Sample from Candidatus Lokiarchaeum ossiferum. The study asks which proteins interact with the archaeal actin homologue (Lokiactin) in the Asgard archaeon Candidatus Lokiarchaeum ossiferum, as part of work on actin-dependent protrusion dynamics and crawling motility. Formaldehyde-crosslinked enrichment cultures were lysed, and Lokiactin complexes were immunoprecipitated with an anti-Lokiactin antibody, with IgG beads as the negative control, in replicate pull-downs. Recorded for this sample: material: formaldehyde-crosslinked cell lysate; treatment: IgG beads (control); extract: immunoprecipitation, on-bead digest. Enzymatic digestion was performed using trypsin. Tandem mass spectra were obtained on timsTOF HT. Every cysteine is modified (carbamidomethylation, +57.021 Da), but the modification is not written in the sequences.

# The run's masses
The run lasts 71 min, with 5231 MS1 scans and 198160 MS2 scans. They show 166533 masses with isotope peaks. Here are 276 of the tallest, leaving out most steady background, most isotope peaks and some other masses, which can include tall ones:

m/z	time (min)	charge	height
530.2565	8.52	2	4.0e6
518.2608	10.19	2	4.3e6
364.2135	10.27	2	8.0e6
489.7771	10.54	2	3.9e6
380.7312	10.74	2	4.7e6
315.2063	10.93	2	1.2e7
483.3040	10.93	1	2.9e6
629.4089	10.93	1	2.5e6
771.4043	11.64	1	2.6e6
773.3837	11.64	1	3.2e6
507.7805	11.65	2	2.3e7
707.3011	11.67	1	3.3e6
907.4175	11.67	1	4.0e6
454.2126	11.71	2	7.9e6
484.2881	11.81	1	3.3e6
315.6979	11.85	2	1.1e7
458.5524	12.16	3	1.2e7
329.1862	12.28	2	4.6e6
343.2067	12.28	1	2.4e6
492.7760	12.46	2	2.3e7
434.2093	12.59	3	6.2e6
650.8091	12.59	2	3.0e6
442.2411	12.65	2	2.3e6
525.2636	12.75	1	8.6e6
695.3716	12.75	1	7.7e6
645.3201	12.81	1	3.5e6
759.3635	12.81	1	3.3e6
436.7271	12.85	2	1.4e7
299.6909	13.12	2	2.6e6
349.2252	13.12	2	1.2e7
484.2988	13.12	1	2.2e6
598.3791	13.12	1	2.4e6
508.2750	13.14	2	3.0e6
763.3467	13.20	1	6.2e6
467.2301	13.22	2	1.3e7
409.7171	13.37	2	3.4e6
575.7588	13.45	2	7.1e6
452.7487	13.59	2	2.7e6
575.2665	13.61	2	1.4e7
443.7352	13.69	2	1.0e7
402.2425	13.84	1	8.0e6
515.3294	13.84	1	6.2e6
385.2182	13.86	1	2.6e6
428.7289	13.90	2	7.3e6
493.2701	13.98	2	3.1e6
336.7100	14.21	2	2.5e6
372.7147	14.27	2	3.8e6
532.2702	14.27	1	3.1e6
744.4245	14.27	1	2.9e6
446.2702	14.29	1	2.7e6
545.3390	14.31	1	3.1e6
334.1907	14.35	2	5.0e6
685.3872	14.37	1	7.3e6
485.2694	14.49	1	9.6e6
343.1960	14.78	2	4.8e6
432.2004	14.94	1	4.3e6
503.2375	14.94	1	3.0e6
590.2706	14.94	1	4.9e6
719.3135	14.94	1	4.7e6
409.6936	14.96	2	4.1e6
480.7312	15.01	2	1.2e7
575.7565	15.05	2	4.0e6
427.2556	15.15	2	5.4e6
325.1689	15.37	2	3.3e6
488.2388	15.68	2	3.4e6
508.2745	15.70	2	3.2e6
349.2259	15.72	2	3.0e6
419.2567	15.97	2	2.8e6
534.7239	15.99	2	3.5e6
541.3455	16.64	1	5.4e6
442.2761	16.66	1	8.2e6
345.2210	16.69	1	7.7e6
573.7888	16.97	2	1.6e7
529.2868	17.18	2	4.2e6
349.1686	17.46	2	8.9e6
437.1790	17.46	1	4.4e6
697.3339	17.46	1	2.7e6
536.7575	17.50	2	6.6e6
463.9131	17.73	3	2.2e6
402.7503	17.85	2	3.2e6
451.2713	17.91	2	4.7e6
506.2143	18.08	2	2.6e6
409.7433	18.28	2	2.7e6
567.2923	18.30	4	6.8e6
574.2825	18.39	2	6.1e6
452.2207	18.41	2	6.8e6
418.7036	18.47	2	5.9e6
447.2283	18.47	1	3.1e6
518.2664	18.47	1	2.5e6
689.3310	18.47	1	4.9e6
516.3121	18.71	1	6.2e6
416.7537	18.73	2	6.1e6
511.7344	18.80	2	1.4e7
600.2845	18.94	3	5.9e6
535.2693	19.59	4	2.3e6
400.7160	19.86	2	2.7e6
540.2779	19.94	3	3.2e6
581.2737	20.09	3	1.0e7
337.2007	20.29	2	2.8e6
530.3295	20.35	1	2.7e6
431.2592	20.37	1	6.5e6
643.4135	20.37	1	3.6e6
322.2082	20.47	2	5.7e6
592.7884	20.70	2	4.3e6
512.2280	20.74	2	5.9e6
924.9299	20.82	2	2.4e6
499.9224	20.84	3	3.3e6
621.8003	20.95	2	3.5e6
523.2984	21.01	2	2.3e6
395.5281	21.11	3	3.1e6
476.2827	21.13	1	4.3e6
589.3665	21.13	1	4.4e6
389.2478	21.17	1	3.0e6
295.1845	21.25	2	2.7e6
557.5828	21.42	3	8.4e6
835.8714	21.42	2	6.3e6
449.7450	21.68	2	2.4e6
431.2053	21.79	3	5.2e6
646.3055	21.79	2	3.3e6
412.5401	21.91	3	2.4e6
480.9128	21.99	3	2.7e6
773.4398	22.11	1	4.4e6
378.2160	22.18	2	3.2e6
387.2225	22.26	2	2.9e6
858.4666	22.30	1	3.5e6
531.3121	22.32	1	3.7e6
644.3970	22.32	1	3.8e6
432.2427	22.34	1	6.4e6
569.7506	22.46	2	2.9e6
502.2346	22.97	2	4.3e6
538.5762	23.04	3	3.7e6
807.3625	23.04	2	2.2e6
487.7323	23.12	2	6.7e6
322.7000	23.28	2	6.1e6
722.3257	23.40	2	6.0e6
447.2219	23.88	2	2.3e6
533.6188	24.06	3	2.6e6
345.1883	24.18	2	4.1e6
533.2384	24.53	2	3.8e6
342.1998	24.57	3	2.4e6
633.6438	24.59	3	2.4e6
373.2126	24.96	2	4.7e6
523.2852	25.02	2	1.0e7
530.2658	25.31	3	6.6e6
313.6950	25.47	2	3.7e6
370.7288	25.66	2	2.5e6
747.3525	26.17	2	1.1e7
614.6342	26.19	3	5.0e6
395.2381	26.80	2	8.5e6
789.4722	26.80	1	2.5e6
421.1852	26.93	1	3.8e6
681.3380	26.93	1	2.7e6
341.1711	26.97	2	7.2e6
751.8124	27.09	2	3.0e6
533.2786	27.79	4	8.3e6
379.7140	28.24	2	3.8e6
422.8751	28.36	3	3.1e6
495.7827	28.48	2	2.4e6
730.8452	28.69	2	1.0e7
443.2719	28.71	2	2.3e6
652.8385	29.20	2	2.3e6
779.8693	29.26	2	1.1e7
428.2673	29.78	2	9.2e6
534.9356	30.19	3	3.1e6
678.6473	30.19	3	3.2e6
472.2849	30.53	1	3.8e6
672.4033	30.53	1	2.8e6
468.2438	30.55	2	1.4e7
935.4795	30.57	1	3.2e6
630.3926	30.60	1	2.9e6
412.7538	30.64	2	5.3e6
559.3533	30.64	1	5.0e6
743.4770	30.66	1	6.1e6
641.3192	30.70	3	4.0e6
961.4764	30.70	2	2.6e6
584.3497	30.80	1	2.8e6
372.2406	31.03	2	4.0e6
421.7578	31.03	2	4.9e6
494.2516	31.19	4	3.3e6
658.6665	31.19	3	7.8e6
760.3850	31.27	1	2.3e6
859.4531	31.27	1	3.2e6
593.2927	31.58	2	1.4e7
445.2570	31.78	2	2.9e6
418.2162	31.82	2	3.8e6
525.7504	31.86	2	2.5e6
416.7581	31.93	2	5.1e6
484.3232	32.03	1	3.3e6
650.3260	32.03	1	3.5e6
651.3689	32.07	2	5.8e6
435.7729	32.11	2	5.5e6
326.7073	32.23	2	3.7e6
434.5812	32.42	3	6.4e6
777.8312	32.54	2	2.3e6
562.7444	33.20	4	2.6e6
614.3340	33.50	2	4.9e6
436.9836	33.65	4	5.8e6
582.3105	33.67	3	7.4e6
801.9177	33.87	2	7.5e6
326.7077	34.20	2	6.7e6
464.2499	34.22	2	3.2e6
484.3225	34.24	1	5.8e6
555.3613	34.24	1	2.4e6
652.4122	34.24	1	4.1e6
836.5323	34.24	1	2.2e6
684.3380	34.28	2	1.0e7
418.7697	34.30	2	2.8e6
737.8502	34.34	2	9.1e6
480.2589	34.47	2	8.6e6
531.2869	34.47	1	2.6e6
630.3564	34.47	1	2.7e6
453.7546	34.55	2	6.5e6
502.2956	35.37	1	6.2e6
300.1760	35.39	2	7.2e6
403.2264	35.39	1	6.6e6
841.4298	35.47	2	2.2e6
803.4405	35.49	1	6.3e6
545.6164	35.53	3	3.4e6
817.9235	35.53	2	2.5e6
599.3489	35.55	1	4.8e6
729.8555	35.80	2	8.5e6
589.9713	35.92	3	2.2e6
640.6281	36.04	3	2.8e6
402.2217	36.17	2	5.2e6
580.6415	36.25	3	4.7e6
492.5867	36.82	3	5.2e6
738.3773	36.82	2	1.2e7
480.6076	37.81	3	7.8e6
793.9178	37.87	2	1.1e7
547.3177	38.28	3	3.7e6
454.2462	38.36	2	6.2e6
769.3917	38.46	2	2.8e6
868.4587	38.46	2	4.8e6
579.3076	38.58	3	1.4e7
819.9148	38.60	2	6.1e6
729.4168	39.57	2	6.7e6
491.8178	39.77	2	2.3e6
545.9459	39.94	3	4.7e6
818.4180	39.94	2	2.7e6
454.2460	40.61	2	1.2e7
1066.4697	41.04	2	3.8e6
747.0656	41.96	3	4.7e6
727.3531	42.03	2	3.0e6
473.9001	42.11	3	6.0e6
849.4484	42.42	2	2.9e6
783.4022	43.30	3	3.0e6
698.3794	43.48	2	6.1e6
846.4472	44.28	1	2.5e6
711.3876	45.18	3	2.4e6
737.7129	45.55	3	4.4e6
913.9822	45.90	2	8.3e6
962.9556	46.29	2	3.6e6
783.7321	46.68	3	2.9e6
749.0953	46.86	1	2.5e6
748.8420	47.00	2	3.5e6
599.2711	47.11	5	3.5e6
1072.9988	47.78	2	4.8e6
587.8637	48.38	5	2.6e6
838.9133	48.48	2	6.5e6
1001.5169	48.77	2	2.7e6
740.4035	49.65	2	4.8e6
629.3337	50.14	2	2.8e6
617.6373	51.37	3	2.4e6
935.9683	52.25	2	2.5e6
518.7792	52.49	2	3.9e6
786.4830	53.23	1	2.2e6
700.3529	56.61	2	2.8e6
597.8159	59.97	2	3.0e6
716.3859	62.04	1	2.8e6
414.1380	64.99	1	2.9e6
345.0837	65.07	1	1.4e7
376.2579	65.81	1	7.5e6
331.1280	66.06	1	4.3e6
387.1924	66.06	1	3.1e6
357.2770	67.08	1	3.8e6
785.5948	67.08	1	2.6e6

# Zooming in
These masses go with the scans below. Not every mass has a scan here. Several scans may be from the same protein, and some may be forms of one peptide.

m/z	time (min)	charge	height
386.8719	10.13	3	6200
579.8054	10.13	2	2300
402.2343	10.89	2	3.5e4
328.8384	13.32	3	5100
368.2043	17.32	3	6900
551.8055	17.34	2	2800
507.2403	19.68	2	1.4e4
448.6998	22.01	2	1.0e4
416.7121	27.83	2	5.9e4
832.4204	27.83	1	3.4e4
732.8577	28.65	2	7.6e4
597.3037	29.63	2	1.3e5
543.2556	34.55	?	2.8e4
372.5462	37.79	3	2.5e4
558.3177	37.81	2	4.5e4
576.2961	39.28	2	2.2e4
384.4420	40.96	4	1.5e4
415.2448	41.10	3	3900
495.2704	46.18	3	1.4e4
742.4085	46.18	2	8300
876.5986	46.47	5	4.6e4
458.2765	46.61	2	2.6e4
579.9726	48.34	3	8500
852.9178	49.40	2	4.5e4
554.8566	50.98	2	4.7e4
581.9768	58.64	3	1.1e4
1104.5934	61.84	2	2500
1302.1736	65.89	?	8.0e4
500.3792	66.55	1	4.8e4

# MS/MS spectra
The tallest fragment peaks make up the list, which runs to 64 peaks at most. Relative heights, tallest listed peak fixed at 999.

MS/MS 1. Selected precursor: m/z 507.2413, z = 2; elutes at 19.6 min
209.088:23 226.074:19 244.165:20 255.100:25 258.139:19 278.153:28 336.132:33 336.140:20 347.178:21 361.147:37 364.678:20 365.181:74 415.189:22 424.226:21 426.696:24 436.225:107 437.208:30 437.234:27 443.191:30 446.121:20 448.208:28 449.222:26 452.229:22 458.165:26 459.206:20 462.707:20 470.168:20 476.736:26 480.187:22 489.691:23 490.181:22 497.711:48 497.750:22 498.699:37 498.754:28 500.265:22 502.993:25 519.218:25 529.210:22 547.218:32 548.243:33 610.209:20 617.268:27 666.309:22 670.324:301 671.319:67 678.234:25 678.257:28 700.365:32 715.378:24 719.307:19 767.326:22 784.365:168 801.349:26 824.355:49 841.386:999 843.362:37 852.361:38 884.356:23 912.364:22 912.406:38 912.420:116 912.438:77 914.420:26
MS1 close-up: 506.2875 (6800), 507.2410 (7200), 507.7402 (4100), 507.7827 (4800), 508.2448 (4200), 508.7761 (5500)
Possible sequences:
1. TAGNYAASMK (confident)
Ions assigned: y2 278.153 | y3 365.181 | y4 436.225 | y6 670.324 | y7 784.365 | y8 841.386 | y9 912.420 | y3-H2O 347.178 | y7-NH3 767.326 | y8-NH3 824.355 | y9-NH3^2+ 448.208 | b8-NH3 719.307

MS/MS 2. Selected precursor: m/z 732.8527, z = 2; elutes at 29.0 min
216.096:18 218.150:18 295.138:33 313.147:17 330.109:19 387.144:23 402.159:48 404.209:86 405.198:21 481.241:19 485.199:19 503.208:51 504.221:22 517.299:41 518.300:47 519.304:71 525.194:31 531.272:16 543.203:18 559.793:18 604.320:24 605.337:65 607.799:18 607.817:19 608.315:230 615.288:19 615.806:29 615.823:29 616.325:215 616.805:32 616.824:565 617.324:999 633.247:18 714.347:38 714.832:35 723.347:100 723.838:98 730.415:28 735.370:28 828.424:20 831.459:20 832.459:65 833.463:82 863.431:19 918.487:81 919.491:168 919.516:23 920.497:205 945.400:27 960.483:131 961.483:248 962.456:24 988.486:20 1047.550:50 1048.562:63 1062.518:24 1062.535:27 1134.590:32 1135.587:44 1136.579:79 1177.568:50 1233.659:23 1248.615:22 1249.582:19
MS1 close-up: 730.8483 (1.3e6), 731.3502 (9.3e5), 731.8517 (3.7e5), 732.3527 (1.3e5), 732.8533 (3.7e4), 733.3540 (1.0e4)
Possible sequences:
1. TNADTPQMASDAIK with an M+2 precursor (fairly confident)
Ions assigned: y6 604.320 | y7 735.370 | y8 863.431 | y9 960.483 | y10^2+ 531.272 | b2 216.096 | b4 402.159 | b5 503.208 | y12-H2O^2+ 615.288 | b5-H2O 485.199 | y9 isotope 961.483

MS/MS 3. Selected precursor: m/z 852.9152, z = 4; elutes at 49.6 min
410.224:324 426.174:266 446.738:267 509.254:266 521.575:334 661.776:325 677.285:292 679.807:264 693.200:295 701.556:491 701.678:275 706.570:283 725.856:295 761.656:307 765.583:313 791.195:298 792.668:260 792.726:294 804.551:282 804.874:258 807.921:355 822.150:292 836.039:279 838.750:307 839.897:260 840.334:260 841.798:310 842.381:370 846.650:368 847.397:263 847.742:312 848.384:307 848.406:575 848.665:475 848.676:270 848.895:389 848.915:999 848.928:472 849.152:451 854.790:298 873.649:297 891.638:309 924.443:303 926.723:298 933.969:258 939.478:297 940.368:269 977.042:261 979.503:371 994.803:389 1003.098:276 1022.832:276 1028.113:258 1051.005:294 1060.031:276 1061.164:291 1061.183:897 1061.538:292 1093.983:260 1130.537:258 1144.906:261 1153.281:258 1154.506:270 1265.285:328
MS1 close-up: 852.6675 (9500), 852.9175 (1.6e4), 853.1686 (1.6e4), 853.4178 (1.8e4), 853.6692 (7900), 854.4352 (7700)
Possible sequences: unknown

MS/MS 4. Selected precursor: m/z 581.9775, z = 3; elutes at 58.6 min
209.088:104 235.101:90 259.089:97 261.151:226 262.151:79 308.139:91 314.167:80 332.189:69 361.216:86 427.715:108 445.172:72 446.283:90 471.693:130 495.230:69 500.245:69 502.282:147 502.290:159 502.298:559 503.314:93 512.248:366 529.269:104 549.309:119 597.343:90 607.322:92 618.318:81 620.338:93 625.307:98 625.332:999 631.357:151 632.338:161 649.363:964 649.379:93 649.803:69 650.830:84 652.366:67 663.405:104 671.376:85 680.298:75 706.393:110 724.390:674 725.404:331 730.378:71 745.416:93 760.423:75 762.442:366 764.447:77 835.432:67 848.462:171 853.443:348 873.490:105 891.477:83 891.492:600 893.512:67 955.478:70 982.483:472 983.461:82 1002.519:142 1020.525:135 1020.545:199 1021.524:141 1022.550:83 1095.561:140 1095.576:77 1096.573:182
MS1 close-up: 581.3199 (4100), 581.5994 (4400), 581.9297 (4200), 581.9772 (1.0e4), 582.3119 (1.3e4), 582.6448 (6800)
Possible sequences:
1. ERPEIVEEIFGLANK (confident)
Ions assigned: y2 261.151 | y3 332.189 | y5 502.298 | y6 649.363 | y7 762.442 | y8 891.492 | y9 1020.545 | b4 512.248 | b5 625.332 | b6 724.390 | b7 853.443 | b8 982.483 | b9 1095.561 | y6-NH3 632.338 | y7-NH3 745.416 | y8-H2O 873.490 | y9-H2O 1002.519 | b4-NH3 495.230 | b5-H2O 607.322 | b6-H2O 706.393 | b7-H2O 835.432 | b9 isotope 1096.573

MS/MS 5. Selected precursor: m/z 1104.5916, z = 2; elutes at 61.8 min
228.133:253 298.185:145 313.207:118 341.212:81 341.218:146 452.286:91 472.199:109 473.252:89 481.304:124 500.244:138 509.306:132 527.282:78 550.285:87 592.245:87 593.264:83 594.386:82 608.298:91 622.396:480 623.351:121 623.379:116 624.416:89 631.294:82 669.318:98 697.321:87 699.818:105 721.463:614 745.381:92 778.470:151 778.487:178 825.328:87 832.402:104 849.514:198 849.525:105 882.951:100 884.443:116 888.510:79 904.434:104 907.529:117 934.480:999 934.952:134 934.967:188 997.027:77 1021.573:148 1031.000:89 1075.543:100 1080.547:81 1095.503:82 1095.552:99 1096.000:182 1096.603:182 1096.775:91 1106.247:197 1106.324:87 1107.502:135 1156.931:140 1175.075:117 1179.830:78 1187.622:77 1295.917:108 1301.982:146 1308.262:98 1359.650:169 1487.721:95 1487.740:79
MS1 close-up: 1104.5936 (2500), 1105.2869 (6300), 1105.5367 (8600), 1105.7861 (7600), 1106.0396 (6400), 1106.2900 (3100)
Possible sequences:
1. GIGLPAIVGAGDLEIDEEAGIAK (fairly confident)
Ions assigned: y8 832.402 | y11 1187.622 | y13 1359.650 | y15 1487.721 | y19^2+ 934.480 | b3 228.133 | b4 341.218 | b6 509.306 | b7 622.396 | b8 721.463 | b9 778.487 | b10 849.514 | b12 1021.573

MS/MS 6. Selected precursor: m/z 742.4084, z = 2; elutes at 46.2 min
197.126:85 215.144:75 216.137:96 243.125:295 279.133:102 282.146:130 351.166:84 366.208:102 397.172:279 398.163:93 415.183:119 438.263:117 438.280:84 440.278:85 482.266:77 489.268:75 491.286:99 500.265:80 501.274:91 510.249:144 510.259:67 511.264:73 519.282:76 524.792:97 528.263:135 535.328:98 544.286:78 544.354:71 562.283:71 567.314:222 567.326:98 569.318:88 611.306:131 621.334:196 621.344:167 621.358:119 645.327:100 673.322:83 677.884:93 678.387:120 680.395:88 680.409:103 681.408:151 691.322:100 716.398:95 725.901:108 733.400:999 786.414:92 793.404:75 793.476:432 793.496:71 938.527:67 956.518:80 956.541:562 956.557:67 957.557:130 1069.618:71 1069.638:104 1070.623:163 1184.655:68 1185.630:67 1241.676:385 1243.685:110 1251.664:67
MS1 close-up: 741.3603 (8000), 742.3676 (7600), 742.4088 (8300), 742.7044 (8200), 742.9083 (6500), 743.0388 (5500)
Possible sequences:
1. ELGDLYLIEYKK (confident)
Ions assigned: y3 438.263 | y4 567.314 | y5 680.395 | y6 793.476 | y7 956.541 | y8 1069.638 | y8^2+ 535.328 | y9 1184.655 | y10 1241.676 | y10^2+ 621.344 | y11^2+ 677.884 | b4 415.183 | b5 528.263 | b6 691.322 | y7-H2O 938.527 | b3-H2O 282.146 | b4-H2O 397.172 | b5-H2O 510.259 | b6-H2O 673.322 | b7-H2O 786.414 | precursor-H2O^2+ 733.400 | internal-YLIE 519.282 | y11^2+ isotope 678.387

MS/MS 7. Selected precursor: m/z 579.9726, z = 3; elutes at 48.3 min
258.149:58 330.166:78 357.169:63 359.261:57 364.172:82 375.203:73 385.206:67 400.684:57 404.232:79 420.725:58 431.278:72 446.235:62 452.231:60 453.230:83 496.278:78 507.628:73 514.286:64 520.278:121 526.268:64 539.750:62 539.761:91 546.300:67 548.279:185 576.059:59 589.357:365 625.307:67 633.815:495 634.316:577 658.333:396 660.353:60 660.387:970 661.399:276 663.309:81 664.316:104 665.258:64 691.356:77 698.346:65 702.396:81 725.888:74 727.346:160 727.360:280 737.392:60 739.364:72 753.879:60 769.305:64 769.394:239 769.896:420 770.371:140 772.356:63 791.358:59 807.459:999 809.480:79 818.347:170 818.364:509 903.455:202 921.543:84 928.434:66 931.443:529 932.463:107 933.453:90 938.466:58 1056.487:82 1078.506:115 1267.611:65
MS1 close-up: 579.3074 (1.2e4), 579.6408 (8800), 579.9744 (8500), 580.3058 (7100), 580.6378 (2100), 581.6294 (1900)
Possible sequences:
1. AFRPGECLFATEVLK (confident)
Ions assigned: y3 359.261 | y5 589.357 | y6 660.387 | y7 807.459 | y7^2+ 404.232 | y11^2+ 633.815 | b6 658.333 | b7 818.364 | b8 931.443 | b9 1078.506 | b9^2+ 539.761 | y11-NH3^2+ 625.307 | b7-H2O^2+ 400.684 | internal-TEV 330.166 | y11^2+ isotope 634.316

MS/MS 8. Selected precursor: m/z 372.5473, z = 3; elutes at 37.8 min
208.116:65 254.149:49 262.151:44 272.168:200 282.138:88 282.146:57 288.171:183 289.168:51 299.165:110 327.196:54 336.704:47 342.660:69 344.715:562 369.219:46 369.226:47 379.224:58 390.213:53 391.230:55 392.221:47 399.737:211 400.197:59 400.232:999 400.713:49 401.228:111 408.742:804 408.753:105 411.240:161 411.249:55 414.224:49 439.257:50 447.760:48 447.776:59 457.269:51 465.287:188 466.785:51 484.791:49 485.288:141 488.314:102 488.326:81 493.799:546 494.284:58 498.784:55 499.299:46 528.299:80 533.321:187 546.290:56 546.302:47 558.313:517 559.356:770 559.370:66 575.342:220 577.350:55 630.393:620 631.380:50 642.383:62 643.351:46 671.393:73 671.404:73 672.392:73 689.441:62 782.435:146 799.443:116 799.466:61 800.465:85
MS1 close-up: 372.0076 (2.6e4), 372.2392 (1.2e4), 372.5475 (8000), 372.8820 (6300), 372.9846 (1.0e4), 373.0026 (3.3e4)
Possible sequences:
1. EGLQLFRPR (confident)
Ions assigned: y2 272.168 | y4 575.342 | y4^2+ 288.171 | y5^2+ 344.715 | y6^2+ 408.742 | y7^2+ 465.287 | y8^2+ 493.799 | y3-NH3 411.249 | y4-NH3 558.313 | y5-NH3 671.404 | y6-NH3 799.466 | y6-NH3^2+ 400.232 | y8-NH3^2+ 485.288 | b3-H2O 282.146 | b7-NH3^2+ 414.224 | internal-FRP 401.228

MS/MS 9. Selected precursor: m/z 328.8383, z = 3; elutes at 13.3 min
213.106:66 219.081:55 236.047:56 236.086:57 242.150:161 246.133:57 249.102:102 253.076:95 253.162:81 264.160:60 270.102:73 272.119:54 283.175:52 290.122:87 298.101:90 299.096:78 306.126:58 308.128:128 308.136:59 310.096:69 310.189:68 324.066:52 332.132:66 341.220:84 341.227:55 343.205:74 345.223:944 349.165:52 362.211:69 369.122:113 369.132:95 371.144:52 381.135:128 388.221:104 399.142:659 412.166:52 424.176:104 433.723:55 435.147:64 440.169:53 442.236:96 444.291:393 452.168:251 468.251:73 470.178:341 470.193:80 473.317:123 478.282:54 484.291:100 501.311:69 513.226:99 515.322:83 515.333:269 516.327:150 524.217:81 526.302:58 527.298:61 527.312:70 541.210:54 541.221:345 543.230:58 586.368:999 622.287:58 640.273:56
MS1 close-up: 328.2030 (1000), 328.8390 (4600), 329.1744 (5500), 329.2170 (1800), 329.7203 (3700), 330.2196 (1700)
Possible sequences:
1. TCHAAVVAR (confident)
Ions assigned: y3 345.223 | y4 444.291 | y5 515.333 | y6 586.368 | y7^2+ 362.211 | y8^2+ 442.236 | b3 399.142 | b4 470.178 | b5 541.221 | y8-NH3^2+ 433.723 | b3-H2O 381.135 | b4-H2O 452.168 | b6-H2O 622.287 | a3 371.144 | internal-AAV 242.150 | internal-CHA 369.132 | internal-CHAA 440.169

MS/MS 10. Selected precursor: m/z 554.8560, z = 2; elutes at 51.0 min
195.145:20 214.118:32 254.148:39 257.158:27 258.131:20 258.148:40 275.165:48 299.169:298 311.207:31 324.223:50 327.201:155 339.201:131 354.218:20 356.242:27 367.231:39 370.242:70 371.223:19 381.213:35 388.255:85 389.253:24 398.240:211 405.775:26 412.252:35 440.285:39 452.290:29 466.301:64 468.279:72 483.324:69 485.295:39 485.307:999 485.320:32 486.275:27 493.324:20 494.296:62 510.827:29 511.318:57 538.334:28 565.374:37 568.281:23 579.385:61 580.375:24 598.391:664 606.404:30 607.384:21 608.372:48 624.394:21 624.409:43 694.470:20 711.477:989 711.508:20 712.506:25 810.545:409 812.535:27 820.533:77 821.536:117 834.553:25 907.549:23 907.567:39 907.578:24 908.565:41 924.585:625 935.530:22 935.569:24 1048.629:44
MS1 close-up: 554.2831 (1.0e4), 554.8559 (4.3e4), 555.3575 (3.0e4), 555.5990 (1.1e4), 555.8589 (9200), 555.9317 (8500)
Possible sequences:
1. ALNVLLPLQK (confident)
Ions assigned: y3 388.255 | y4 485.307 | y5 598.391 | y6 711.477 | y6^2+ 356.242 | y7 810.545 | y7^2+ 405.775 | y8 924.585 | b3 299.169 | b4 398.240 | b5 511.318 | b6 624.409 | b8 834.553 | y2-NH3 258.148 | y3-H2O 370.242 | y3-NH3 371.223 | y4-NH3 468.279 | y8-NH3 907.567 | y9-NH3^2+ 510.827 | b4-NH3 381.213 | b5-NH3 494.296 | b6-H2O 606.404 | b6-NH3 607.384 | internal-NV 214.118 | internal-LNV 327.201 | internal-PLQ 339.201 | internal-LNVL 440.285 | internal-LPLQ 452.290 | y8-NH3 isotope 908.565

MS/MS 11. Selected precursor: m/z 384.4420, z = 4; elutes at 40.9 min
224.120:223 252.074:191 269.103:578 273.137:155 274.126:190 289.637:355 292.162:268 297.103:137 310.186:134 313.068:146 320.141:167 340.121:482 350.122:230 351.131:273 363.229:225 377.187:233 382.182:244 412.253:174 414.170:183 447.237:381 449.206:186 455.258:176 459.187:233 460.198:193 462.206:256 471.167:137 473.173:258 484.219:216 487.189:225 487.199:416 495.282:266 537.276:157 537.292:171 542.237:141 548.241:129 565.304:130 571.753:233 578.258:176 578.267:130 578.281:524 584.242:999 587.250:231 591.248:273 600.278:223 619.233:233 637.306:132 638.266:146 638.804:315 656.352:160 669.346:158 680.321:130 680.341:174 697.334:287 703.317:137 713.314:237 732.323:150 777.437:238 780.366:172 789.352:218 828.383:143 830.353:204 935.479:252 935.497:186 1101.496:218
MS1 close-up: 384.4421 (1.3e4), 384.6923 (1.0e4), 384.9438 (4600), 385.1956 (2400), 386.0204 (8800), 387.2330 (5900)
Possible sequences:
1. IFSDHMLIMHYK (fairly confident)
Ions assigned: y3 447.237 | y3^2+ 224.120 | y4 578.281 | y4^2+ 289.637 | y7 935.479 | b5 600.278 | y2-H2O 292.162 | b6-H2O 713.314

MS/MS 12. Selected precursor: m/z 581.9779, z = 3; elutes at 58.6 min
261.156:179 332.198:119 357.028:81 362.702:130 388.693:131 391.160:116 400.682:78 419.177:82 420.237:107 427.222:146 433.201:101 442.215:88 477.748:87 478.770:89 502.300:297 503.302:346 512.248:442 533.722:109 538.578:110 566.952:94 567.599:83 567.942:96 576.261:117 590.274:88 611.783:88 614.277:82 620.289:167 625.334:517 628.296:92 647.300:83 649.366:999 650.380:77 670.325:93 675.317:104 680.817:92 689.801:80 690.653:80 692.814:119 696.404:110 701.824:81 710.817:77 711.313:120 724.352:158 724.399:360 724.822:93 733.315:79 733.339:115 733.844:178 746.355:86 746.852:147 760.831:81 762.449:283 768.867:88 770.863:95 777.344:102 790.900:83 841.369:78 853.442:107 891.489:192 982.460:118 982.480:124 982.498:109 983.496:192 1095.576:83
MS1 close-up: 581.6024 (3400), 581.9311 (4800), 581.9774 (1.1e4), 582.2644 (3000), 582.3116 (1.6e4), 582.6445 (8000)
Same precursor as scan 4 and at about the same time. The peaks in common include that scan's b8, b9, y2, y3, y5, y6, y7 and y8.
Possible sequences:
1. ERPEIVEEIFGLANK (confident)
Ions assigned: y2 261.156 | y3 332.198 | y5 502.300 | y6 649.366 | y7 762.449 | y8 891.489 | b4 512.248 | b5 625.334 | b6 724.399 | b6^2+ 362.702 | b7 853.442 | b7^2+ 427.222 | b8 982.480 | b9 1095.576 | b14-NH3^2+ 790.900 | a6 696.404

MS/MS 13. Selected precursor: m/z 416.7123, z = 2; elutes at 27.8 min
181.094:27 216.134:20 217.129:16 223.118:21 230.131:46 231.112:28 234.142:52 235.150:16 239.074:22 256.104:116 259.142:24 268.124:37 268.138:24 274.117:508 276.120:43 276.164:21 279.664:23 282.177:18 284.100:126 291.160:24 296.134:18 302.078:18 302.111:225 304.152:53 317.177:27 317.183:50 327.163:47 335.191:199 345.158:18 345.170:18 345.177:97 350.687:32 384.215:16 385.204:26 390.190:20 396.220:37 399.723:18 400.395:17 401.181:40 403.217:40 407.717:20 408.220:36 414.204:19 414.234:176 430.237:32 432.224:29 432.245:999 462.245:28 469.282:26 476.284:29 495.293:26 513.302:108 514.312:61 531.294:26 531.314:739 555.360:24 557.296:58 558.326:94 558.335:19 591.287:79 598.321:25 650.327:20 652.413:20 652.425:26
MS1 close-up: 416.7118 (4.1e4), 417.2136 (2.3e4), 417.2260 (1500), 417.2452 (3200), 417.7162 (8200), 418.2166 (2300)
Possible sequences:
1. DWVPTSK (fairly confident)
Ions assigned: y2 234.142 | y3 335.191 | y4 432.245 | y5 531.314 | b2 302.111 | b3 401.181 | y2-H2O 216.134 | y3-H2O 317.183 | y4-H2O 414.234 | y5-H2O 513.302 | y6-NH3^2+ 350.687 | b2-H2O 284.100 | a2 274.117 | internal-VPTS 385.204

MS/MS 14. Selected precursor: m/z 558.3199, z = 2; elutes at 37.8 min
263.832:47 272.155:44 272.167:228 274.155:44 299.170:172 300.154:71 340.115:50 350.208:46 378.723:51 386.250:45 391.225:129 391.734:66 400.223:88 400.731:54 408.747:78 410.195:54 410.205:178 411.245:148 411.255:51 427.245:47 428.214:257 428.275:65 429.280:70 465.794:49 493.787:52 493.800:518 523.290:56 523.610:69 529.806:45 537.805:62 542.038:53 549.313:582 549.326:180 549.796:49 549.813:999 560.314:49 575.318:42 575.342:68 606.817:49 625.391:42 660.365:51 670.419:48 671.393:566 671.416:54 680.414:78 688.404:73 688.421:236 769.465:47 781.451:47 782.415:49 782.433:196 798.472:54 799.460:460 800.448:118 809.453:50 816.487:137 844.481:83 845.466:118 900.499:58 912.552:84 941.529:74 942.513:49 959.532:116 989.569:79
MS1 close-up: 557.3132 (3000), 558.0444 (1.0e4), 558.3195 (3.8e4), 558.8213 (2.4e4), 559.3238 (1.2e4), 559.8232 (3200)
The same neutral mass as scan 8, in a different charge state and at about the same time. Shared peaks include that scan's y2, y4, y6^2+ and y8^2+.
Possible sequences:
1. EGLQLFRPR (confident)
Ions assigned: y2 272.167 | y3 428.275 | y4 575.342 | y5 688.421 | y6 816.487 | y6^2+ 408.747 | y8^2+ 493.800 | b3 300.154 | b4 428.214 | b7 844.481 | b8 941.529 | y3-NH3 411.245 | y5-NH3 671.393 | y6-NH3 799.460 | y7-NH3 912.552 | b4-H2O 410.205 | b5-H2O 523.290 | a4 400.223 | precursor-H2O^2+ 549.313 | precursor-NH3^2+ 549.813 | internal-GLQ 299.170

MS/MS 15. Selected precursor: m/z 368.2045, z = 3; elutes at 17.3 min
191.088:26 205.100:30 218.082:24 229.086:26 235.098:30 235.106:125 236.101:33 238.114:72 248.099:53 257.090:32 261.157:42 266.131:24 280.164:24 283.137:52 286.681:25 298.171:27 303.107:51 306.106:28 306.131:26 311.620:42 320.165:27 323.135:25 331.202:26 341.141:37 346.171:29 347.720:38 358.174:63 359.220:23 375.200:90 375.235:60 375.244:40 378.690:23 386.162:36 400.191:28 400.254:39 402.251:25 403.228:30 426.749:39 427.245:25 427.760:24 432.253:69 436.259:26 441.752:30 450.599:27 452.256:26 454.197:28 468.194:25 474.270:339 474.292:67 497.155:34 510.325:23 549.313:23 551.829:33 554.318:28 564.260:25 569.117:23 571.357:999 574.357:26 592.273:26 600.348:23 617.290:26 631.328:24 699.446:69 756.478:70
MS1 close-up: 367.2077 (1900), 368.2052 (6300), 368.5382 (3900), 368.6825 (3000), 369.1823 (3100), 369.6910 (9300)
Possible sequences:
1. TMNGKPVTVR (fairly confident)
Ions assigned: y3 375.235 | y5 571.357 | y6 699.446 | y7 756.478 | y8-H2O^2+ 426.749 | y8-NH3^2+ 427.245 | a2 205.100

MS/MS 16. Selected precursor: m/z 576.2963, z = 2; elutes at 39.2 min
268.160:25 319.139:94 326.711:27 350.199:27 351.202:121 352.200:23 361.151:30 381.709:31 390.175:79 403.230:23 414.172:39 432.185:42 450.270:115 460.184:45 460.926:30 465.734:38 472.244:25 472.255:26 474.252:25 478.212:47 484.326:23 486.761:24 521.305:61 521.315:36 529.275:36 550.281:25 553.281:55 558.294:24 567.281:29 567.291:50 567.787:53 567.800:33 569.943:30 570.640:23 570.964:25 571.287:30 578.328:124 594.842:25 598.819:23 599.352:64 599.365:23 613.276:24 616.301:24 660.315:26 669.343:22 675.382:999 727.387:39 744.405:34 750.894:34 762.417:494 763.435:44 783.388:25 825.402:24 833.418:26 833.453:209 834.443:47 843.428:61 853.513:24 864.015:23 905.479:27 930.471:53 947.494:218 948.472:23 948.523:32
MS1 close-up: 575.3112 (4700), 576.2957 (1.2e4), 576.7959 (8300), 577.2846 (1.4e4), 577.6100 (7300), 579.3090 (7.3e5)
Possible sequences:
1. GFNASPGAVFGK (confident)
Ions assigned: y3 351.202 | y4 450.270 | y5 521.305 | y6 578.328 | y7 675.382 | y8 762.417 | y8^2+ 381.709 | y9 833.453 | y10 947.494 | y10^2+ 474.252 | b3 319.139 | b4 390.175 | y8-H2O 744.405 | y10-NH3 930.471 | y10-NH3^2+ 465.734 | b5-NH3 460.184 | b7-H2O 613.276 | b9-H2O 783.388 | precursor-H2O^2+ 567.291 | precursor-NH3^2+ 567.787 | internal-PGAVF 472.255 | internal-PGAVFG 529.275

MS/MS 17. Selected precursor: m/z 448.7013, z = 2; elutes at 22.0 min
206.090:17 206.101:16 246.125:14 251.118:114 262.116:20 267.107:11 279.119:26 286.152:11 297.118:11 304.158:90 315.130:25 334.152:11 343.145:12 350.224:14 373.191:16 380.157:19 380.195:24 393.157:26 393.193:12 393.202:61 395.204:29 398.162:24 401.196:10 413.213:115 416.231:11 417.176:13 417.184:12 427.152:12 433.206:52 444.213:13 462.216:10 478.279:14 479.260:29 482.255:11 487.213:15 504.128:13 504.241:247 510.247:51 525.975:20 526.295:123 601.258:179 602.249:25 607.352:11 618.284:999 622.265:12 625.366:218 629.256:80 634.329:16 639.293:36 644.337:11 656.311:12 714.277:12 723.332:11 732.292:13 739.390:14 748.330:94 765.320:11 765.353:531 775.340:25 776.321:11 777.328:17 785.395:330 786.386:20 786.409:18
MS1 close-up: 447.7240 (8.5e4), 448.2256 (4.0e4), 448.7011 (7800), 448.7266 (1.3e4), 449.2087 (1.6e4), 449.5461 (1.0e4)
Possible sequences:
1. MFNAEER (confident)
Ions assigned: y2 304.158 | y3 433.206 | y4 504.241 | y5 618.284 | y6 765.353 | b2 279.119 | b3 393.157 | y2-H2O 286.152 | y4-NH3 487.213 | y5-NH3 601.258 | y6-NH3 748.330 | a2 251.118 | internal-NAE-H2O 297.118 | internal-NAE 315.130

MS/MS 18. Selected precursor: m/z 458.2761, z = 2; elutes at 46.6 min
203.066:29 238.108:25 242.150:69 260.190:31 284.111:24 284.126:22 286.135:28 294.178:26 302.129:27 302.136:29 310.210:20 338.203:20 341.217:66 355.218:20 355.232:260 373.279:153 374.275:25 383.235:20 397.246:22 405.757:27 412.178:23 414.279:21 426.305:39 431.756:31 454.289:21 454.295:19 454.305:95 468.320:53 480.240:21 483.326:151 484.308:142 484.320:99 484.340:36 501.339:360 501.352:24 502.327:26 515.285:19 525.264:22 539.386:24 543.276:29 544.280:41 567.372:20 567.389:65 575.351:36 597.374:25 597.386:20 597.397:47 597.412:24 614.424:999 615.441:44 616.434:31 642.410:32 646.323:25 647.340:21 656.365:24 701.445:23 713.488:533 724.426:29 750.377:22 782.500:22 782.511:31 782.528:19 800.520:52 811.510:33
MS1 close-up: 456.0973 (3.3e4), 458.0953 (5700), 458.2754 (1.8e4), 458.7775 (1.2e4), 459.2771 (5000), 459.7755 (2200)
Possible sequences:
1. DSVIQLLK (confident)
Ions assigned: y3 373.279 | y4 501.339 | y5 614.424 | y6 713.488 | y7 800.520 | b2 203.066 | b3 302.136 | b5 543.276 | b6 656.365 | y4-H2O 483.326 | y4-NH3 484.308 | y5-NH3 597.397 | y7-H2O 782.511 | b3-H2O 284.126 | b5-H2O 525.264 | internal-IQ 242.150 | internal-VIQ 341.217 | internal-IQL 355.232 | internal-IQLL 468.320

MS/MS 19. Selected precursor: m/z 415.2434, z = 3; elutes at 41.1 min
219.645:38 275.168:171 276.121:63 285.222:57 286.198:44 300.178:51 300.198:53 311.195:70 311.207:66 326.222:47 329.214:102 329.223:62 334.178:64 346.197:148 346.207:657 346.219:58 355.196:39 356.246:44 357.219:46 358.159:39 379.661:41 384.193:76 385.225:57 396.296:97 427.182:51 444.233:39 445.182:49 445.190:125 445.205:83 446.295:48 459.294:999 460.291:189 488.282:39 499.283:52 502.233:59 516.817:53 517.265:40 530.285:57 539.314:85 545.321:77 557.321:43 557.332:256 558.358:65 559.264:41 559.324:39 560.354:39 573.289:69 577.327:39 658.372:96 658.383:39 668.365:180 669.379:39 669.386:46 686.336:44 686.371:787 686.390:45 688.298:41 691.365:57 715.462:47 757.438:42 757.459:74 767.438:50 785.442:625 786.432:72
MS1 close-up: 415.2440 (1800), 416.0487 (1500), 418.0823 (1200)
Possible sequences:
1. KLSIDEVIAGAK (confident)
Ions assigned: y3 275.168 | y4 346.207 | y5 459.294 | y6 558.358 | b3 329.214 | b5 557.332 | b6 686.371 | b7 785.442 | y7-H2O 669.386 | b3-H2O 311.207 | b5-H2O 539.314 | b6-H2O 668.365 | b7-H2O 767.438 | a6 658.372 | a7 757.438 | internal-IDE 358.159 | internal-SIDE 445.190

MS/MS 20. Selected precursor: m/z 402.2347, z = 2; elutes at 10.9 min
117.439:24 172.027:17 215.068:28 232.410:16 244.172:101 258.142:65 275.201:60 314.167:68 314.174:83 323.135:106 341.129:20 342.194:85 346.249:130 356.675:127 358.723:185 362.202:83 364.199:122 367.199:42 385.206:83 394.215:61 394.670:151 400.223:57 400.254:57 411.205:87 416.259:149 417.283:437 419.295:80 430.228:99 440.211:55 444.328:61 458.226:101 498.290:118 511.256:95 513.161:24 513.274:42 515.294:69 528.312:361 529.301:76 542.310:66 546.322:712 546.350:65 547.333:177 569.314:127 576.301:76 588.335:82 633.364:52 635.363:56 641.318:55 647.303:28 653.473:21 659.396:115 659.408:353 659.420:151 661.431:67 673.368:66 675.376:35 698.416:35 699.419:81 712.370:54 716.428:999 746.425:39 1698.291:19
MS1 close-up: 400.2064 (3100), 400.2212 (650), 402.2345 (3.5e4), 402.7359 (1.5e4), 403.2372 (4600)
Possible sequences:
1. SGLEAAKK (confident)
Ions assigned: y3 346.249 | y4 417.283 | y5 546.322 | y6 659.408 | y7 716.428 | y7^2+ 358.723 | b3 258.142 | b5 458.226 | y4-NH3 400.254 | y5-H2O 528.312 | y5-NH3 529.301 | y7-H2O 698.416 | b5-H2O 440.211 | b6-H2O 511.256 | a5 430.228 | internal-LEA 314.174 | internal-LEAA 385.206

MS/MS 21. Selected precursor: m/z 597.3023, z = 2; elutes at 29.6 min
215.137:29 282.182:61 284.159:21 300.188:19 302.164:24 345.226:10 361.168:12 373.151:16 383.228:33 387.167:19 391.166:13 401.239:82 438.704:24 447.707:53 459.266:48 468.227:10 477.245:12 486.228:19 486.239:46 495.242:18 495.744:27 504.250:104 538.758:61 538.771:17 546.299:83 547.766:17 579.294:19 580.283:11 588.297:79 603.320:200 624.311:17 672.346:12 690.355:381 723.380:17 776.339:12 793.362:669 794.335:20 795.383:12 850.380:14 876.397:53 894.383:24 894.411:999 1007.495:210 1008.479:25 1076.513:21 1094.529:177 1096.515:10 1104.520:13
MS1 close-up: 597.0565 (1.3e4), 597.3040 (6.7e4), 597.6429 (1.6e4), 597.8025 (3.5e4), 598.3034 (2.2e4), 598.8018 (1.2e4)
Possible sequences:
1. VSIVM[Oxidation]GSLEDK (confident)
Ions assigned: y8 894.411 | y8^2+ 447.707 | y9 1007.495 | y9^2+ 504.250 | y10 1094.529 | y10^2+ 547.766 | b3 300.188 | b5 546.299 | b6 603.320 | y8-H2O 876.397 | y8-H2O^2+ 438.704 | y9-H2O^2+ 495.242 | y9-NH3^2+ 495.744 | y10-H2O 1076.513 | y10-H2O^2+ 538.771 | b3-H2O 282.182 | precursor-H2O^2+ 588.297

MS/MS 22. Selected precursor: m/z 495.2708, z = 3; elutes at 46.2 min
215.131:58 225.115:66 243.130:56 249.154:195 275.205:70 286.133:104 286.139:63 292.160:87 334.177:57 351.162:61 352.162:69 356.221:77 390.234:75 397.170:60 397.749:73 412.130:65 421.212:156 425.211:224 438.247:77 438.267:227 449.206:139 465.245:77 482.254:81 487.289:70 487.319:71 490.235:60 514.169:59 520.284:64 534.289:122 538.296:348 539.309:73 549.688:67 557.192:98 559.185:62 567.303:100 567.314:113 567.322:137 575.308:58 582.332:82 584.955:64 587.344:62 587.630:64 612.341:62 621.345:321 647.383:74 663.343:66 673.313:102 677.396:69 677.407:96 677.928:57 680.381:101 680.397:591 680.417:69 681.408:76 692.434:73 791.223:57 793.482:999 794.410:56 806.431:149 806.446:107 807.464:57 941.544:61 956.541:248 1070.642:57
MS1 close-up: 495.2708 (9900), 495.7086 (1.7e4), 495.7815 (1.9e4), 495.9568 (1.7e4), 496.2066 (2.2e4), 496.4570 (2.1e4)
The same neutral mass as scan 6, at another charge and at about the same time. The peaks in common include scan 6's y3, y4, y5, y6, y7 and y10^2+.
Possible sequences:
1. ELGDLYLIEYKK (confident)
Ions assigned: y2 275.205 | y3 438.267 | y4 567.314 | y5 680.397 | y6 793.482 | y7 956.541 | y10^2+ 621.345 | b2 243.130 | y10-H2O^2+ 612.341 | b4-H2O 397.170 | b6-H2O 673.313 | internal-LGD 286.139 | internal-LYL 390.234 | internal-IEYK 534.289

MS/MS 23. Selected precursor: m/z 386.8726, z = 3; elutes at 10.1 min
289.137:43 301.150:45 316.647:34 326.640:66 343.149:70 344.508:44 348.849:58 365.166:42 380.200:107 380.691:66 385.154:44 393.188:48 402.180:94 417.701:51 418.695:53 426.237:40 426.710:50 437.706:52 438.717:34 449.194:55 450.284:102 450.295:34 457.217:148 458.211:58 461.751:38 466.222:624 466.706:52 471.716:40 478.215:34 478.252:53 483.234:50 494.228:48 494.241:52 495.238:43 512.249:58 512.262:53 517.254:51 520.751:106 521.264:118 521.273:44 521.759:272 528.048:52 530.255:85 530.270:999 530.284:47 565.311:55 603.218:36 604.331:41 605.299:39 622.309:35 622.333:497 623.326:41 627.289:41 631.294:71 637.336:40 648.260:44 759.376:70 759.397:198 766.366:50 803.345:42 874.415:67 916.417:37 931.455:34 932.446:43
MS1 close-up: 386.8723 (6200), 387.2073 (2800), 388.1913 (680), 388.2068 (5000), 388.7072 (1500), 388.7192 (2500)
Possible sequences:
1. VKGDHGDRFK (confident)
Ions assigned: y3 450.284 | y4 565.311 | y5 622.333 | y6 759.397 | y6^2+ 380.200 | y7 874.415 | y7^2+ 437.706 | y8 931.455 | y8^2+ 466.222 | y9^2+ 530.270 | y5-H2O 604.331 | y5-NH3 605.299 | y8-H2O^2+ 457.217 | y9-H2O^2+ 521.264 | y9-NH3^2+ 521.759 | b6-NH3^2+ 289.137 | internal-KGD 301.150

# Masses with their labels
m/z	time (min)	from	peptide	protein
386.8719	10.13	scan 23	VKGDHGDRFK	pyruvate, phosphate dikinase (A0ABY6HRP1)
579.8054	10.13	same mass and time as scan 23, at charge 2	VKGDHGDRFK	pyruvate, phosphate dikinase (A0ABY6HRP1)
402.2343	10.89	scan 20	SGLEAAKK	Branched-chain-amino-acid aminotransferase (A0ABY6HNS4)
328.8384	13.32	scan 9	TCHAAVVAR	pyruvate, phosphate dikinase (A0ABY6HRP1)
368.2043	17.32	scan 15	TMNGKPVTVR	pyruvate, phosphate dikinase (A0ABY6HRP1)
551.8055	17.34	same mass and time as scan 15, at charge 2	TMNGKPVTVR	pyruvate, phosphate dikinase (A0ABY6HRP1)
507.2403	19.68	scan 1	TAGNYAASMK	Branched-chain-amino-acid aminotransferase (A0ABY6HNS4)
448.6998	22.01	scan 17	MFNAEER	pyruvate, phosphate dikinase (A0ABY6HRP1)
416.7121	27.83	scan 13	DWVPTSK	Branched-chain-amino-acid aminotransferase (A0ABY6HNS4)
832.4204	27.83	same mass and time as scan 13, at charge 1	DWVPTSK	Branched-chain-amino-acid aminotransferase (A0ABY6HNS4)
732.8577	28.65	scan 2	TNADTPQMASDAIK with an M+2 precursor	pyruvate, phosphate dikinase (A0ABY6HRP1)
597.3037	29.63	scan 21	VSIVM[Oxidation]GSLEDK	Methyl-accepting chemotaxis protein (A0ABY6HQQ4)
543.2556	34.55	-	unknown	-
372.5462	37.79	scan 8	EGLQLFRPR	Branched-chain-amino-acid aminotransferase (A0ABY6HNS4)
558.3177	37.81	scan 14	EGLQLFRPR	Branched-chain-amino-acid aminotransferase (A0ABY6HNS4)
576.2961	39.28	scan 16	GFNASPGAVFGK	pyruvate, phosphate dikinase (A0ABY6HRP1)
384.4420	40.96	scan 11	IFSDHMLIMHYK	Branched-chain-amino-acid aminotransferase (A0ABY6HNS4)
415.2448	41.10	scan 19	KLSIDEVIAGAK	Branched-chain-amino-acid aminotransferase (A0ABY6HNS4)
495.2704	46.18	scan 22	ELGDLYLIEYKK	pyruvate, phosphate dikinase (A0ABY6HRP1)
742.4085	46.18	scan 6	ELGDLYLIEYKK	pyruvate, phosphate dikinase (A0ABY6HRP1)
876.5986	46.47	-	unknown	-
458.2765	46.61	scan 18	DSVIQLLK	Branched-chain-amino-acid aminotransferase (A0ABY6HNS4)
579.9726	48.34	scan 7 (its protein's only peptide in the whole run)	AFRPGECLFATEVLK	ribose-phosphate diphosphokinase (A0ABY6HZG3) (rests on one peptide)
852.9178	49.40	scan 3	unknown	-
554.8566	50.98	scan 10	ALNVLLPLQK	pyruvate, phosphate dikinase (A0ABY6HRP1)
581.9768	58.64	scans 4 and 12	ERPEIVEEIFGLANK	pyruvate, phosphate dikinase (A0ABY6HRP1)
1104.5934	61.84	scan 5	GIGLPAIVGAGDLEIDEEAGIAK	pyruvate, phosphate dikinase (A0ABY6HRP1)
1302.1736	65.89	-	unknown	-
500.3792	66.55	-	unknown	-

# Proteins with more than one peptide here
- Scans 1, 8, 11, 13, 14, 18, 19 and 20: 7 peptides of Branched-chain-amino-acid aminotransferase (NEF87_001448, A0ABY6HNS4). These scans cover residues 26-37, 78-86, 122-128, 194-211, 260-267 and 277-288 of its 353 residues.
- Scans 2, 4, 5, 6, 9, 10, 12, 15, 16, 17, 22 and 23: 10 peptides of pyruvate, phosphate dikinase (NEF87_001511, A0ABY6HRP1). These scans cover residues 184-195, 301-315, 397-408, 455-486, 541-554, 568-574, 593-602, 611-620 and 645-654 of its 894 residues.